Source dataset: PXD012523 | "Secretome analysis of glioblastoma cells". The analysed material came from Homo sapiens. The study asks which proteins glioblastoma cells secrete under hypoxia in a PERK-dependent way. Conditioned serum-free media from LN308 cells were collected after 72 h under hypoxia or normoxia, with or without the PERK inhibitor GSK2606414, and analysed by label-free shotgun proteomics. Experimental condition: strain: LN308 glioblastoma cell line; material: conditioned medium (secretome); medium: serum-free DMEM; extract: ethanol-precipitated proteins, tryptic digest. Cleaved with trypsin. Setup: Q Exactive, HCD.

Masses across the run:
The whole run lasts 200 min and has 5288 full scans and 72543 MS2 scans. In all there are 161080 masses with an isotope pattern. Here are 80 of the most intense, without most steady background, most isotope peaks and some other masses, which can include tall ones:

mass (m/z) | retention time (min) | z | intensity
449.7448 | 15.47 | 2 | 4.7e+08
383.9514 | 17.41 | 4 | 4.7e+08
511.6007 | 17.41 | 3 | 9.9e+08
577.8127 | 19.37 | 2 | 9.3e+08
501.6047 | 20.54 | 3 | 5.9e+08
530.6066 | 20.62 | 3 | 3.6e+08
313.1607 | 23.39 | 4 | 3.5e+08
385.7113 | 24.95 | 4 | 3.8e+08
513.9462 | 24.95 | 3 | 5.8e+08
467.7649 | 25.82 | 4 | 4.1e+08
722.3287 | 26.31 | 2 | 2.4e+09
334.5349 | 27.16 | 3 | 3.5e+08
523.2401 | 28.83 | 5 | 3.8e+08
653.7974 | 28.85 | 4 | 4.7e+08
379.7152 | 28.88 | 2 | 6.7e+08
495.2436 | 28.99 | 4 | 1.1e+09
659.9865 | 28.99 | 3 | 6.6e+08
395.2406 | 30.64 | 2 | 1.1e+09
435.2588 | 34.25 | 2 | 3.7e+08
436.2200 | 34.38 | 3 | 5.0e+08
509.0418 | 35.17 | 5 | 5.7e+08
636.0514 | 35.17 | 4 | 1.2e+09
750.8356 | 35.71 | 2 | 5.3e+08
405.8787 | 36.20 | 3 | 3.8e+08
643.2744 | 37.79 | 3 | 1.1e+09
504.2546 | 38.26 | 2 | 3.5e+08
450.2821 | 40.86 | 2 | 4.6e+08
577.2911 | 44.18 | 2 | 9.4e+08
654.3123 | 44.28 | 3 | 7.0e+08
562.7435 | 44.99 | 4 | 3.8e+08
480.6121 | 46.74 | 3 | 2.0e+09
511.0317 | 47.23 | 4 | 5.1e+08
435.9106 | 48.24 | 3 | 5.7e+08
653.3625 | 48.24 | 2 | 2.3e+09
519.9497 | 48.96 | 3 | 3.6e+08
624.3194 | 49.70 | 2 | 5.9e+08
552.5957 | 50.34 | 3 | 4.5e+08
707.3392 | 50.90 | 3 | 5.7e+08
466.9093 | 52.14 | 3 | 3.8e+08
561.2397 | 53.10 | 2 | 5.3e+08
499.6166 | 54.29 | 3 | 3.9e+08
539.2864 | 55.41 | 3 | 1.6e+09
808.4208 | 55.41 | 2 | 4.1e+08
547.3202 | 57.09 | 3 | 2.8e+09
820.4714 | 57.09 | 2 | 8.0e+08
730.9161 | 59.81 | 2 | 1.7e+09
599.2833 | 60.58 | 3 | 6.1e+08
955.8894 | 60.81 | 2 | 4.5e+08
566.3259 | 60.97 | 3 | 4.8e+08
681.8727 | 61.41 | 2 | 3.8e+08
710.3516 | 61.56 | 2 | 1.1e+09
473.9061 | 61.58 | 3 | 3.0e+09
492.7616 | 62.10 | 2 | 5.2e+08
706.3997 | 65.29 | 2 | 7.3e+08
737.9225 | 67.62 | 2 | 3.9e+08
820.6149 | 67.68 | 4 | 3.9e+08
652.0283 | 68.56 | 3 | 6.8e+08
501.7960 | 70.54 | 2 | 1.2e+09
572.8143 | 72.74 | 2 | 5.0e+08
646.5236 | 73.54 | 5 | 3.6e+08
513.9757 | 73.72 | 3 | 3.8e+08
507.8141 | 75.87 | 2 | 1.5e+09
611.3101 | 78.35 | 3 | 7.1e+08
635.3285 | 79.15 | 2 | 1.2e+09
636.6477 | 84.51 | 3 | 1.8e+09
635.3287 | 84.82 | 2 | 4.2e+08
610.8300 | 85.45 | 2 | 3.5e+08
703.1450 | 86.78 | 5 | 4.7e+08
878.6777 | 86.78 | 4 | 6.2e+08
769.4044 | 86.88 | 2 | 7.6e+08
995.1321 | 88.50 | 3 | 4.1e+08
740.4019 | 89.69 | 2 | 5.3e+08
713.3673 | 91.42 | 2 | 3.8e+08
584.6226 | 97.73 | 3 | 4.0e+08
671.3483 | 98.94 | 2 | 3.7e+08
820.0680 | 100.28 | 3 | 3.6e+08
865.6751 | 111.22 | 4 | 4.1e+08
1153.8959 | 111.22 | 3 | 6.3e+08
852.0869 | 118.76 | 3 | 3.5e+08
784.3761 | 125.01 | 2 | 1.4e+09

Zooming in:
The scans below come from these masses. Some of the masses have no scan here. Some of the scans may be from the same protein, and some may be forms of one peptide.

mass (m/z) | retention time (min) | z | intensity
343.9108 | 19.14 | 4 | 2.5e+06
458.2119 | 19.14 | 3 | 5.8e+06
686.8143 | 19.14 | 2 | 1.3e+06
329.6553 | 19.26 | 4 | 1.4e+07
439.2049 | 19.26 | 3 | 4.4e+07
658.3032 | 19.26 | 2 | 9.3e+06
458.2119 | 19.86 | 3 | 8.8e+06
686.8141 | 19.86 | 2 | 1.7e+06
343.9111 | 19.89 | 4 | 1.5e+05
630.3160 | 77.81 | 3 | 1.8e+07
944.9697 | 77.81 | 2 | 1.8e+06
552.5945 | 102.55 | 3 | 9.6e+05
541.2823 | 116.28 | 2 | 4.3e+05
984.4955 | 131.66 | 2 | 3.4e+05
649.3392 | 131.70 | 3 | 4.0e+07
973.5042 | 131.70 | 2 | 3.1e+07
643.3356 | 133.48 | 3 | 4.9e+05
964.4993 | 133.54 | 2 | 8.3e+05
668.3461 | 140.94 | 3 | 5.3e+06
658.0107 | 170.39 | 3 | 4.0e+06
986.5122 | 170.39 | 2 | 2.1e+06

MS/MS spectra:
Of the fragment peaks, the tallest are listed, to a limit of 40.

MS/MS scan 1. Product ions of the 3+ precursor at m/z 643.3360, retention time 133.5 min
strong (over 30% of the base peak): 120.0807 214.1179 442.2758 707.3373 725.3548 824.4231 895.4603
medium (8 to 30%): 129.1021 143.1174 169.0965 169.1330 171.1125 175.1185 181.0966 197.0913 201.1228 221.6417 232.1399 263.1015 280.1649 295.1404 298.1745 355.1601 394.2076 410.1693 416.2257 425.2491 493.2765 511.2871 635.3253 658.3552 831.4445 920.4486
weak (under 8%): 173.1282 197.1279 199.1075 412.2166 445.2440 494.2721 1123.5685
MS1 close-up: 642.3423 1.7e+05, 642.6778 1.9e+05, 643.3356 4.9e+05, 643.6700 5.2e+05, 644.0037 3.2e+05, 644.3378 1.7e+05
Likeliest peptide: VNPTVFFDIAVD[Dehydrated]GEPLGR
Assignment confidence: likely, 80%
Other possibilities: VNPTVFFDIAVDGE[Dehydrated]PLGR - unlikely, 10%
Same sequence; the site is what is uncertain.
Ions assigned, assuming the first: 824.4231 (y8); 725.3548 (y7); 442.2758 (y4); 895.4603 (y9); 120.0807 (immonium F); 707.3373 (int. PTVFFD); 214.1179 (b2); 493.2765 (b5-H2O); 280.1649 (int. PTV-H2O); 394.2076 (b4-H2O); 410.1693 (int. FFD); 143.1174 (int. AV-CO); 920.4486 (b8); 201.1228 (int. TV); 181.0966 (int. PT-H2O); 263.1015 (int. FD); 175.1185 (y1); 197.0913 (b2-NH3); 298.1745 (int. PTV); 511.2871 (b5); 221.6417 (y4^2); 658.3552 (b6); 425.2491 (y4-NH3); 171.1125 (int. AV); 295.1404 (int. FF); 232.1399 (y2); 199.1075 (int. PT); 1123.5685 (y11); 412.2166 (b4); 173.1282 (int. TV-CO); 445.2440 (int. PTVF)

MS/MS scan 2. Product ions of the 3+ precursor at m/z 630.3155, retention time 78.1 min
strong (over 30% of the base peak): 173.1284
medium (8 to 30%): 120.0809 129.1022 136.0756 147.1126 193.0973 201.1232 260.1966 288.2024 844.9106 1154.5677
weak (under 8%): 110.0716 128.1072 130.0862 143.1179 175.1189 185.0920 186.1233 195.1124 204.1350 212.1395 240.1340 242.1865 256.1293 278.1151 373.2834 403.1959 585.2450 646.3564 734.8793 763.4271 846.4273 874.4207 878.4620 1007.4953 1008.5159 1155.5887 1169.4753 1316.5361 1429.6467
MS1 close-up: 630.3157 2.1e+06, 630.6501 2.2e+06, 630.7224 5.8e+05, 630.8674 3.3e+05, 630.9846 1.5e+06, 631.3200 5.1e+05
Likeliest peptide: SIYGEK[Carbamidomethyl]FEDENFILK
Assignment confidence: possible, 50%
Other possibilities: SIYGE[Carbamidomethyl]KFEDENFILK - unlikely, 20%
Same sequence; the site is what is uncertain.
Ions assigned, assuming the first: 173.1284 (a2); 120.0809 (immonium F); 129.1022 (y1-H2O); 844.9106 (y13^2); 260.1966 (y2); 201.1232 (b2); 147.1126 (y1); 136.0756 (immonium Y); 1154.5677 (y9); 130.0862 (y1-NH3); 878.4620 (y7); 1007.4953 (y8); 403.1959 (b4-H2O); 373.2834 (y3); 734.8793 (y11^2); 763.4271 (y6); 242.1865 (y2-H2O)

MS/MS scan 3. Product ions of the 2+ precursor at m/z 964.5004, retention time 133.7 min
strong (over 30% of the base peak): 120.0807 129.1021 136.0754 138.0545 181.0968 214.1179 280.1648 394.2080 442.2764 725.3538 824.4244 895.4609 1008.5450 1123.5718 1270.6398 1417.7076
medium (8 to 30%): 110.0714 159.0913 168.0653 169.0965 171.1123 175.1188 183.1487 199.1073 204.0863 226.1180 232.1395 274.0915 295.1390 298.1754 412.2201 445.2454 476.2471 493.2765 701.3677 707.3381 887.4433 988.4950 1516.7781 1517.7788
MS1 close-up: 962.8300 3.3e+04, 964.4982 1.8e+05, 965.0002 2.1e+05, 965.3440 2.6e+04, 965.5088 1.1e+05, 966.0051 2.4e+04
Likeliest peptide: VNPTVFFDIAVD[Dehydrated]GEPLGR
Assignment confidence: likely, 80%
Other possibilities: VNPTVFFDIAVDGE[Dehydrated]PLGR - unlikely, 10%
Same sequence; the site is what is uncertain.
Ions assigned, assuming the first: 1417.7076 (y13); 895.4609 (y9); 394.2080 (b4-H2O); 1270.6398 (y12); 1123.5718 (y11); 280.1648 (int. PTV-H2O); 120.0807 (immonium F); 1008.5450 (y10); 824.4244 (y8); 181.0968 (int. PT-H2O); 214.1179 (b2); 725.3538 (y7); 442.2764 (y4); 199.1073 (int. PT); 493.2765 (b5-H2O); 298.1754 (int. PTV); 1517.7788 (y14 M+1); 1516.7781 (y14); 707.3381 (int. PTVFFD); 171.1123 (int. AV); 412.2201 (b4); 175.1188 (y1); 445.2454 (int. PTVF); 232.1395 (y2)

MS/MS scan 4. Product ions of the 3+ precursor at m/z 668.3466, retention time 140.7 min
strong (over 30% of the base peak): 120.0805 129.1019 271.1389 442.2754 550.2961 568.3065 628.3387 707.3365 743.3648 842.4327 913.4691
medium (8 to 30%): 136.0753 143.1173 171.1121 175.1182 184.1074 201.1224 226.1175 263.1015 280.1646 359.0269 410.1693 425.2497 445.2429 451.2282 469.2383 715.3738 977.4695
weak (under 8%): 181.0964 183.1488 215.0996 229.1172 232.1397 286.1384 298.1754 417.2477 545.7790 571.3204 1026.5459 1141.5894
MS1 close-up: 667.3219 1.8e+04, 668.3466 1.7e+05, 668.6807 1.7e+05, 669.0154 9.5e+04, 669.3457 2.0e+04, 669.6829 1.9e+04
Likeliest peptide: [Carbamidomethyl]-VNPTVFFDIAVDGEPLGR
Assignment confidence: likely, 75%
Ions assigned: 743.3648 (y7); 628.3387 (y6); 442.2754 (y4); 842.4327 (y8); 271.1389 (b2); 120.0805 (immonium F); 550.2961 (b5-H2O); 129.1019 (a1); 913.4691 (y9); 707.3365 (int. PTVFFD); 568.3065 (b5); 977.4695 (b8); 715.3738 (b6); 263.1015 (int. FD); 410.1693 (int. FFD); 451.2282 (b4-H2O); 143.1173 (int. AV-CO); 280.1646 (int. PTV-H2O); 445.2429 (int. PTVF); 175.1182 (y1); 469.2383 (b4); 171.1121 (int. AV); 201.1224 (int. TV); 425.2497 (y4-NH3); 298.1754 (int. PTV); 571.3204 (y5); 232.1397 (y2); 229.1172 (int. DI); 1141.5894 (y11); 1026.5459 (y10); 215.0996 (int. VD); 286.1384 (int. AVD)

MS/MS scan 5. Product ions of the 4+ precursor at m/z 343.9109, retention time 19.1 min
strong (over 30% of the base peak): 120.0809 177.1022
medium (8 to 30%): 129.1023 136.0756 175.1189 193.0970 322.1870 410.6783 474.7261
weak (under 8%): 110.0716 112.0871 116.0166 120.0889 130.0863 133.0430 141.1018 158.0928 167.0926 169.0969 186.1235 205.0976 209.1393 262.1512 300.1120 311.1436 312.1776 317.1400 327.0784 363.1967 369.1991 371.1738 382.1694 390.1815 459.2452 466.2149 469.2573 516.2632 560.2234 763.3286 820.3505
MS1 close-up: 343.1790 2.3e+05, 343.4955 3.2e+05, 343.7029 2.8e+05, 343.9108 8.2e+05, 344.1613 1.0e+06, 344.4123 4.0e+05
Likeliest peptide: GFGYKGSC[Carbamidomethyl]FH[Carbamidomethyl]R
Assignment confidence: likely, 70%
Ions assigned: 120.0809 (immonium F); 177.1022 (a2); 136.0756 (immonium Y); 175.1189 (y1); 410.6783 (y6^2); 474.7261 (y7^2); 390.1815 (y9^3); 110.0716 (immonium H); 382.1694 (y5^2); 820.3505 (y6); 133.0430 (immonium C(cam)); 369.1991 (y2); 763.3286 (y5); 186.1235 (int. KG); 158.0928 (y1-NH3); 516.2632 (y3); 371.1738 (y8^3); 112.0871 (immonium R-NH3); 205.0976 (b2); 466.2149 (y7-NH3^2)

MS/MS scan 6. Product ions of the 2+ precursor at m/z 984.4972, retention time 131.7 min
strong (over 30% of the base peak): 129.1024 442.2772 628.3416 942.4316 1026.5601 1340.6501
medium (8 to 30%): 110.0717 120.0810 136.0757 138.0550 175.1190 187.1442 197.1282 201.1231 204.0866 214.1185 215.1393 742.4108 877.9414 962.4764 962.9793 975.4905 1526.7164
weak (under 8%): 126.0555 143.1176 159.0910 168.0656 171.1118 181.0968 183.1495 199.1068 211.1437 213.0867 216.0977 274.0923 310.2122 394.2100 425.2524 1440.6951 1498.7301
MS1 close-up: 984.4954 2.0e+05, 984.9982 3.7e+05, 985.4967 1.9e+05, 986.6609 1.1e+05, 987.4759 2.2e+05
Likeliest peptide: VNPTVFFDIAVDGEPLGR, carrying a sodium ion in place of a proton (+21.982 Da) at an undetermined site
Assignment confidence: possible, 40%
Ions assigned: 628.3416 (y6); 442.2772 (y4); 1340.6501 (b12); 942.4316 (b8); 1026.5601 (y10); 120.0810 (immonium F); 175.1190 (y1); 1526.7164 (b14); 877.9414 (y16^2); 975.4905 (precursor-H2O^2); 214.1185 (b2); 201.1231 (int. TV); 181.0968 (int. PT-H2O); 143.1176 (int. AV-CO); 183.1495 (int. PL-CO); 394.2100 (b4-H2O); 211.1437 (int. PL); 171.1118 (int. AV); 199.1068 (int. PT); 425.2524 (y4-NH3)

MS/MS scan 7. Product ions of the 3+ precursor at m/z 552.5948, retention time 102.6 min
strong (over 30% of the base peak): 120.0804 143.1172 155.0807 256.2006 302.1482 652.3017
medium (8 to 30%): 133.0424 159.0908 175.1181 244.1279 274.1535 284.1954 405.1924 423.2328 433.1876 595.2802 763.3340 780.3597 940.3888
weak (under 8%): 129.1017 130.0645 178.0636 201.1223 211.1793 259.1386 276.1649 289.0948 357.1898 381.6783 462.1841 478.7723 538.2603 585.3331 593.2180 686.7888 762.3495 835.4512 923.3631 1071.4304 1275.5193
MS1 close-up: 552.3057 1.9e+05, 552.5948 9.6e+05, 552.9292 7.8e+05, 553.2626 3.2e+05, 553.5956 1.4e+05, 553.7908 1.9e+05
Likeliest peptide: [Carbamidomethyl]-IIPGFMC[Carbamidomethyl]QGGDFTR
Assignment confidence: likely, 65%
Ions assigned: 143.1172 (a1); 256.2006 (a2); 652.3017 (y6); 302.1482 (int. PGF); 120.0804 (immonium F); 155.0807 (int. PG); 133.0424 (immonium C(cam)); 423.2328 (y3); 284.1954 (b2); 780.3597 (y7); 940.3888 (y8); 763.3340 (y7-NH3); 433.1876 (int. PGFM); 595.2802 (y5); 175.1181 (y1); 1071.4304 (y9); 686.7888 (y12^2); 585.3331 (b5); 289.0948 (int. C[Carbamidomethyl]Q); 1275.5193 (y11); 276.1649 (y2); 538.2603 (y4); 381.6783 (y7-H2O^2); 593.2180 (int. PGFMC[Carbamidomethyl]); 462.1841 (y8-NH3^2); 259.1386 (y2-NH3); 923.3631 (y8-NH3); 762.3495 (y7-H2O)

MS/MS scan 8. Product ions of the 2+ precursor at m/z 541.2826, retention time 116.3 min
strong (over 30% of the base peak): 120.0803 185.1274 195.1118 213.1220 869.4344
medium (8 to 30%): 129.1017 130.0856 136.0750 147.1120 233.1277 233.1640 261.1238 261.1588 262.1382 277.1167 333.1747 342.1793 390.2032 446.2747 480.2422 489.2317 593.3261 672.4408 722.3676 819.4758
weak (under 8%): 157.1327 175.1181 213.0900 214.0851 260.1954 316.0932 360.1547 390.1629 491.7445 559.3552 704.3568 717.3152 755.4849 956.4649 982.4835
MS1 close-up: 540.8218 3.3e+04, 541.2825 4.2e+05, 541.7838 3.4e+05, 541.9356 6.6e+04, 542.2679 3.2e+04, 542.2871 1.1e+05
Likeliest peptide: [Delta:H(2)C(2)]-VSFELFADK
Assignment confidence: probable, 85%
Ions assigned: 185.1274 (a2); 120.0803 (immonium F); 213.1220 (b2); 869.4344 (y7); 195.1118 (b2-H2O); 233.1640 (int. LF-CO); 722.3676 (y6); 147.1120 (y1); 333.1747 (y3); 480.2422 (y4); 129.1017 (y1-H2O); 593.3261 (y5); 262.1382 (y2); 277.1167 (int. FE); 130.0856 (y1-NH3); 489.2317 (b4); 390.2032 (int. FEL); 261.1588 (int. LF); 342.1793 (b3-H2O); 704.3568 (y6-H2O); 956.4649 (y8)

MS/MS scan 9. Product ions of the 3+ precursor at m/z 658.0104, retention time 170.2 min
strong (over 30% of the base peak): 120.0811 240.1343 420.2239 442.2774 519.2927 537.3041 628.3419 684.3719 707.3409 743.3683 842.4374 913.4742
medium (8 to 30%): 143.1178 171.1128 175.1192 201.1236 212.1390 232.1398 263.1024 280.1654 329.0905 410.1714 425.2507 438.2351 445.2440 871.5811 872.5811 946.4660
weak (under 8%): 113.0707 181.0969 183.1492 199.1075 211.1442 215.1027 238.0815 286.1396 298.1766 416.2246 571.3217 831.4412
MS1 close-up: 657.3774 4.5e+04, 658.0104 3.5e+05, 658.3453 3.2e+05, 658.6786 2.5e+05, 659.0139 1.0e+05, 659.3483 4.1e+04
Likeliest peptide: [Delta:H(2)C(2)]-VNPTVFFDIAVDGEPLGR
Assignment confidence: probable, 90%
Ions assigned: 743.3683 (y7); 628.3419 (y6); 519.2927 (b5-H2O); 442.2774 (y4); 842.4374 (y8); 240.1343 (b2); 120.0811 (immonium F); 913.4742 (y9); 420.2239 (b4-H2O); 537.3041 (b5); 684.3719 (b6); 707.3409 (int. PTVFFD); 263.1024 (int. FD); 946.4660 (b8); 410.1714 (int. FFD); 438.2351 (b4); 212.1390 (a2); 143.1178 (int. AV-CO); 280.1654 (int. PTV-H2O); 425.2507 (y4-NH3); 175.1192 (y1); 171.1128 (int. AV); 201.1236 (int. TV); 445.2440 (int. PTVF); 232.1398 (y2); 571.3217 (y5); 298.1766 (int. PTV); 211.1442 (int. PL); 183.1492 (int. PL-CO); 181.0969 (int. PT-H2O); 215.1027 (int. VD); 286.1396 (int. AVD); 831.4412 (b7); 199.1075 (int. PT)

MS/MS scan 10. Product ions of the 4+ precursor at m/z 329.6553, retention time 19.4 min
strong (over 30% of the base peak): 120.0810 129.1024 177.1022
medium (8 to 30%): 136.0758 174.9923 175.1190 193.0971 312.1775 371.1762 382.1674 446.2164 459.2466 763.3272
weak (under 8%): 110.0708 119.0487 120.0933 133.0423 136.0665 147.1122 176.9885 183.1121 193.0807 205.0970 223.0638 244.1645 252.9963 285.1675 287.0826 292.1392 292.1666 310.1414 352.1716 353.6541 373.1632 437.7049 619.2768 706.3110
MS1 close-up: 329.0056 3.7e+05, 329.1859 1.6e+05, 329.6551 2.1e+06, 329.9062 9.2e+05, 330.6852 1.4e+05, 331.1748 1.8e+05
Likeliest peptide: GFGYKGSC[Carbamidomethyl]FHR
Assignment confidence: confident, 99%
Ions assigned: 120.0810 (immonium F); 177.1022 (a2); 136.0758 (immonium Y); 175.1190 (y1); 382.1674 (y6^2); 446.2164 (y7^2); 312.1775 (y2); 459.2466 (y3); 763.3272 (y6); 371.1762 (y9^3); 373.1632 (y6-H2O^2); 310.1414 (y4^2); 110.0708 (immonium H); 437.7049 (y7-NH3^2); 133.0423 (immonium C(cam)); 706.3110 (y5); 352.1716 (y8^3); 619.2768 (y4); 205.0970 (b2); 353.6541 (y5^2); 292.1666 (int. YK)

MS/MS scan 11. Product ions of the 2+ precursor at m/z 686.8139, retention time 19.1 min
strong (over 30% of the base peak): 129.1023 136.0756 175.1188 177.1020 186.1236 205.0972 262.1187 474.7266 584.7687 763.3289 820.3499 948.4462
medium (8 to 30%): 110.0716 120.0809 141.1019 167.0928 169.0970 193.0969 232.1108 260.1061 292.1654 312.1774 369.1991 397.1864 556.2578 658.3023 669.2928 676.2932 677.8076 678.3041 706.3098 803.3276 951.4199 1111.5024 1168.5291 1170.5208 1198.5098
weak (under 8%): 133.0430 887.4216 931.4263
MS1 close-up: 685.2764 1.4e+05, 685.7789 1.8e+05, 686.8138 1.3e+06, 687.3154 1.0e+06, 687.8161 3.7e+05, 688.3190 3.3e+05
Compared with scan 10, the neutral mass is about 57.02 Da heavier. The peaks in common include scan 10's b2 and y1. Shifted by that mass, divided by the ion's charge: scan 10's y2 to 369.1991, y4 to 676.2932, y5 to 763.3289, y6 to 820.3499, y7^2 to 474.7266.
Likeliest peptide: GFGYKGSC[Carbamidomethyl]FH[Carbamidomethyl]R
Assignment confidence: likely, 70%
Ions assigned: 763.3289 (y5); 820.3499 (y6); 136.0756 (immonium Y); 948.4462 (y7); 175.1188 (y1); 262.1187 (b3); 177.1020 (a2); 474.7266 (y7^2); 584.7687 (y9^2); 205.0972 (b2); 186.1236 (int. KG); 120.0809 (immonium F); 1168.5291 (y9); 556.2578 (y8^2); 678.3041 (precursor-NH3^2); 658.3023 (y10^2); 677.8076 (precursor-H2O^2); 1111.5024 (y8); 292.1654 (int. YK); 110.0716 (immonium H); 803.3276 (y6-NH3); 369.1991 (y2); 676.2932 (y4); 1170.5208 (a10); 1198.5098 (b10); 133.0430 (immonium C(cam)); 931.4263 (y7-NH3)

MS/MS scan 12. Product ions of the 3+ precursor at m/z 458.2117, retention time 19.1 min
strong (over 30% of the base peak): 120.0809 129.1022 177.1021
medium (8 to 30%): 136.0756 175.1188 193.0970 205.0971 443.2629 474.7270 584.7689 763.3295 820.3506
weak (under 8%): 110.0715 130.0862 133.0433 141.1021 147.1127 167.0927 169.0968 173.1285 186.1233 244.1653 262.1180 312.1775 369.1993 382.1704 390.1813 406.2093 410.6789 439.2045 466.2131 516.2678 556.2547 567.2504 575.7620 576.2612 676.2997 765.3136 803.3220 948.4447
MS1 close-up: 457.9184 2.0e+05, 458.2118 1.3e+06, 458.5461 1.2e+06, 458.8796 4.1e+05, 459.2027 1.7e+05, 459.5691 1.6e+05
Relative to scan 10, the neutral mass is about 57.02 Da heavier. Recurring here: that scan's b2 and y1. Moved by the same mass, divided by the ion's charge: that scan's y2 to 369.1993, y3 to 516.2678, y4 to 676.2997, y5 to 763.3295, y5^2 to 382.1704.
Likeliest peptide: GFGYKGSC[Carbamidomethyl]FH[Carbamidomethyl]R
Assignment confidence: likely, 75%
Ions assigned: 120.0809 (immonium F); 177.1021 (a2); 584.7689 (y9^2); 820.3506 (y6); 474.7270 (y7^2); 175.1188 (y1); 136.0756 (immonium Y); 763.3295 (y5); 205.0971 (b2); 369.1993 (y2); 186.1233 (int. KG); 410.6789 (y6^2); 948.4447 (y7); 556.2547 (y8^2); 439.2045 (y10^3); 390.1813 (y9^3); 516.2678 (y3); 110.0715 (immonium H); 576.2612 (y9-NH3^2); 466.2131 (y7-NH3^2); 382.1704 (y5^2); 406.2093 (int. GYKG); 676.2997 (y4); 133.0433 (immonium C(cam)); 575.7620 (y9-H2O^2); 803.3220 (y6-NH3); 262.1180 (b3)

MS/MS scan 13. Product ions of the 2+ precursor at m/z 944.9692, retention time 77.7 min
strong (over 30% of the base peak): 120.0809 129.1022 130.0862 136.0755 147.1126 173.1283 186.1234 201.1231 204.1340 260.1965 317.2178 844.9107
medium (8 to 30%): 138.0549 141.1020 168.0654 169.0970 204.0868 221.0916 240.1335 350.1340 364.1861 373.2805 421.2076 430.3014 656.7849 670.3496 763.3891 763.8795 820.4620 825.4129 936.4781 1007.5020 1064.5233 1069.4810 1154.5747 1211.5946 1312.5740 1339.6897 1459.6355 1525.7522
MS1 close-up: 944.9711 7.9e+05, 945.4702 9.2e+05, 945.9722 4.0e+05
Likeliest peptide: unknown

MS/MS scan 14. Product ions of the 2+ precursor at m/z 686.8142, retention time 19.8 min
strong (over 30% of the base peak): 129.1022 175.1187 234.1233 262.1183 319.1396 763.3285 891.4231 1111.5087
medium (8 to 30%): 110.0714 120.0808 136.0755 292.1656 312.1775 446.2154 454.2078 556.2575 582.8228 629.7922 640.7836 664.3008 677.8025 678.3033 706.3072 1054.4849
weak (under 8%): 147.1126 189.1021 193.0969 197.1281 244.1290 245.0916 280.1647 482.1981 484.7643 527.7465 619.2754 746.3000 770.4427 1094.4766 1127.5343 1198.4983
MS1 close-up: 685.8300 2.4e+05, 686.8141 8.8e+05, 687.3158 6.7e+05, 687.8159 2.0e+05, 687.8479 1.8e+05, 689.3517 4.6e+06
Compared with scan 10, the neutral mass is about 57.02 Da heavier. Shared peaks include scan 10's y1, y2, y4, y5, y6 and y7^2. Shifted by that mass: scan 10's b2 to 262.1183.
Likeliest peptide: [Carbamidomethyl]-GFGYKGSC[Carbamidomethyl]FHR
Assignment confidence: probable, 90%
Ions assigned: 234.1233 (a2); 763.3285 (y6); 1111.5087 (y9); 319.1396 (b3); 262.1183 (b2); 891.4231 (y7); 175.1187 (y1); 120.0808 (immonium F); 556.2575 (y9^2); 446.2154 (y7^2); 136.0755 (immonium Y); 629.7922 (y10^2); 706.3072 (y5); 1054.4849 (y8); 454.2078 (a4); 110.0714 (immonium H); 312.1775 (y2); 292.1656 (int. YK); 678.3033 (precursor-NH3^2); 677.8025 (precursor-H2O^2); 527.7465 (y8^2); 1198.4983 (b10); 619.2754 (y4); 746.3000 (y6-NH3); 1094.4766 (y9-NH3); 482.1981 (b4)

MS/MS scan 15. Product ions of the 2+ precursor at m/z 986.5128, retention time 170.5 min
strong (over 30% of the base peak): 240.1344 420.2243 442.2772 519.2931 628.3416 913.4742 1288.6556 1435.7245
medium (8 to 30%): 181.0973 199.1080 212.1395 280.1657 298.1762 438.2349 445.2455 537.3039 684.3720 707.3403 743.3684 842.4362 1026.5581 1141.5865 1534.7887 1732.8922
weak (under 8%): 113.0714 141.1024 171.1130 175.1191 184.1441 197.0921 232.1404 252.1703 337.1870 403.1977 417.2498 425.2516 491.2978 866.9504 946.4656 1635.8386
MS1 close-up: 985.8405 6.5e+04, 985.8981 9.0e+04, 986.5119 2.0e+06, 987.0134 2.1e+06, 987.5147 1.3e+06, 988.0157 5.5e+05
Same neutral mass as scan 9, in a different charge state and at about the same time. Shared peaks include that scan's b8, y1, y2, y4, y6, y7, y8 and y9.
Likeliest peptide: [Delta:H(2)C(2)]-VNPTVFFDIAVDGEPLGR
Assignment confidence: probable, 90%
Ions assigned: 240.1344 (b2); 1435.7245 (y13); 420.2243 (b4-H2O); 519.2931 (b5-H2O); 628.3416 (y6); 442.2772 (y4); 913.4742 (y9); 1288.6556 (y12); 280.1657 (int. PTV-H2O); 212.1395 (a2); 1141.5865 (y11); 1026.5581 (y10); 743.3684 (y7); 1732.8922 (y16); 842.4362 (y8); 438.2349 (b4); 181.0973 (int. PT-H2O); 1534.7887 (y14); 537.3039 (b5); 298.1762 (int. PTV); 707.3403 (int. PTVFFD); 199.1080 (int. PT); 684.3720 (b6); 445.2455 (int. PTVF); 232.1404 (y2); 171.1130 (int. AV); 946.4656 (b8); 175.1191 (y1); 337.1870 (b3); 425.2516 (y4-NH3); 1635.8386 (y15); 866.9504 (y16^2)

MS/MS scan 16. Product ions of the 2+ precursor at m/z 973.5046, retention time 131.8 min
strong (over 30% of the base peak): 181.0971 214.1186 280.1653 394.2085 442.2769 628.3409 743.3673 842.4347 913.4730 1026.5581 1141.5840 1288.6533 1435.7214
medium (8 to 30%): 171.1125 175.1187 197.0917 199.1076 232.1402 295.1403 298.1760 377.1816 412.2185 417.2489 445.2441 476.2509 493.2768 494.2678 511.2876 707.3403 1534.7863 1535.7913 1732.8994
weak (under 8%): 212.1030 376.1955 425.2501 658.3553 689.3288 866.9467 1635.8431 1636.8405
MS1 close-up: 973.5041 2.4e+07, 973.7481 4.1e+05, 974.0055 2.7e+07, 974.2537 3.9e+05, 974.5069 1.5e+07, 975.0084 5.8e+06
Compared with scan 9, this peptide measures about 26.01 Da lighter. Recurring here: that scan's y1, y2, y4, y6, y7, y8 and y9. Shifted by that mass: that scan's b2 to 214.1186, b4 to 412.2185, b5 to 511.2876, b6 to 658.3553.
Likeliest peptide: VNPTVFFDIAVDGEPLGR
Assignment confidence: confident, 99%
Ions assigned: 1435.7214 (y13); 628.3409 (y6); 913.4730 (y9); 1288.6533 (y12); 442.2769 (y4); 394.2085 (b4-H2O); 1141.5840 (y11); 280.1653 (int. PTV-H2O); 181.0971 (int. PT-H2O); 214.1186 (b2); 743.3673 (y7); 1026.5581 (y10); 842.4347 (y8); 199.1076 (int. PT); 298.1760 (int. PTV); 493.2768 (b5-H2O); 707.3403 (int. PTVFFD); 1535.7913 (y14 M+1); 1534.7863 (y14); 412.2185 (b4); 445.2441 (int. PTVF); 171.1125 (int. AV); 232.1402 (y2); 1732.8994 (y16); 175.1187 (y1); 511.2876 (b5); 197.0917 (b2-NH3); 866.9467 (y16^2); 425.2501 (y4-NH3); 212.1030 (int. NP); 1636.8405 (y15 M+1); 658.3553 (b6); 1635.8431 (y15)

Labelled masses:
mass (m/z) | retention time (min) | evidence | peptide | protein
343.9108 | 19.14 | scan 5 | GFGYKGSC[Carbamidomethyl]FH[Carbamidomethyl]R (uncertain) | PPIA, if the peptide is right
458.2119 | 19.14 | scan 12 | GFGYKGSC[Carbamidomethyl]FH[Carbamidomethyl]R (uncertain) | PPIA, if the peptide is right
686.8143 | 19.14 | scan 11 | GFGYKGSC[Carbamidomethyl]FH[Carbamidomethyl]R (uncertain) | PPIA, if the peptide is right
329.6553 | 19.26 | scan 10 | GFGYKGSC[Carbamidomethyl]FHR | PPIA
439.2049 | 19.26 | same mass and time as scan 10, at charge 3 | GFGYKGSC[Carbamidomethyl]FHR | PPIA
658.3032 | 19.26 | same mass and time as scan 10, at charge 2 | GFGYKGSC[Carbamidomethyl]FHR | PPIA
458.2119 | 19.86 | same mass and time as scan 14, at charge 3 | [Carbamidomethyl]-GFGYKGSC[Carbamidomethyl]FHR | PPIA
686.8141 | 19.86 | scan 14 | [Carbamidomethyl]-GFGYKGSC[Carbamidomethyl]FHR | PPIA
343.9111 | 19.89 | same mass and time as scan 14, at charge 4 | [Carbamidomethyl]-GFGYKGSC[Carbamidomethyl]FHR | PPIA
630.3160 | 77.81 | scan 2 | SIYGEK[Carbamidomethyl]FEDENFILK (uncertain) | PPIA, if the peptide is right
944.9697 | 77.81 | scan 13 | unlabelled | -
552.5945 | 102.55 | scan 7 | [Carbamidomethyl]-IIPGFMC[Carbamidomethyl]QGGDFTR (uncertain) | PPIA (or a close relative), if the peptide is right
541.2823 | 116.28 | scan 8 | [Delta:H(2)C(2)]-VSFELFADK | PPIA
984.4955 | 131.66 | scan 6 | VNPTVFFDIAVDGEPLGR plus a sodium ion in place of a proton (+21.982 Da), site not determined (only a guess) | PPIA, if the peptide is right
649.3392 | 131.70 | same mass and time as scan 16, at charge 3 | VNPTVFFDIAVDGEPLGR | PPIA
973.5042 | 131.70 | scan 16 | VNPTVFFDIAVDGEPLGR | PPIA
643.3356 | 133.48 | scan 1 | VNPTVFFDIAVD[Dehydrated]GEPLGR (site uncertain) | PPIA
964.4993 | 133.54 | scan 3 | VNPTVFFDIAVD[Dehydrated]GEPLGR (site uncertain) | PPIA
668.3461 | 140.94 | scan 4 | [Carbamidomethyl]-VNPTVFFDIAVDGEPLGR (uncertain) | PPIA, if the peptide is right
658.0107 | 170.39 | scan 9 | [Delta:H(2)C(2)]-VNPTVFFDIAVDGEPLGR | PPIA
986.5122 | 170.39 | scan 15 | [Delta:H(2)C(2)]-VNPTVFFDIAVDGEPLGR | PPIA

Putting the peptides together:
- Scans 1, 3, 8, 9, 10, 14, 15 and 16: 3 peptides of Peptidyl-prolyl cis-trans isomerase A (PPIA, P62937). These scans cover residues 2-28 and 45-55 of its 165 residues. Scans 2, 4, 5, 6, 7, 11 and 12 may belong here too.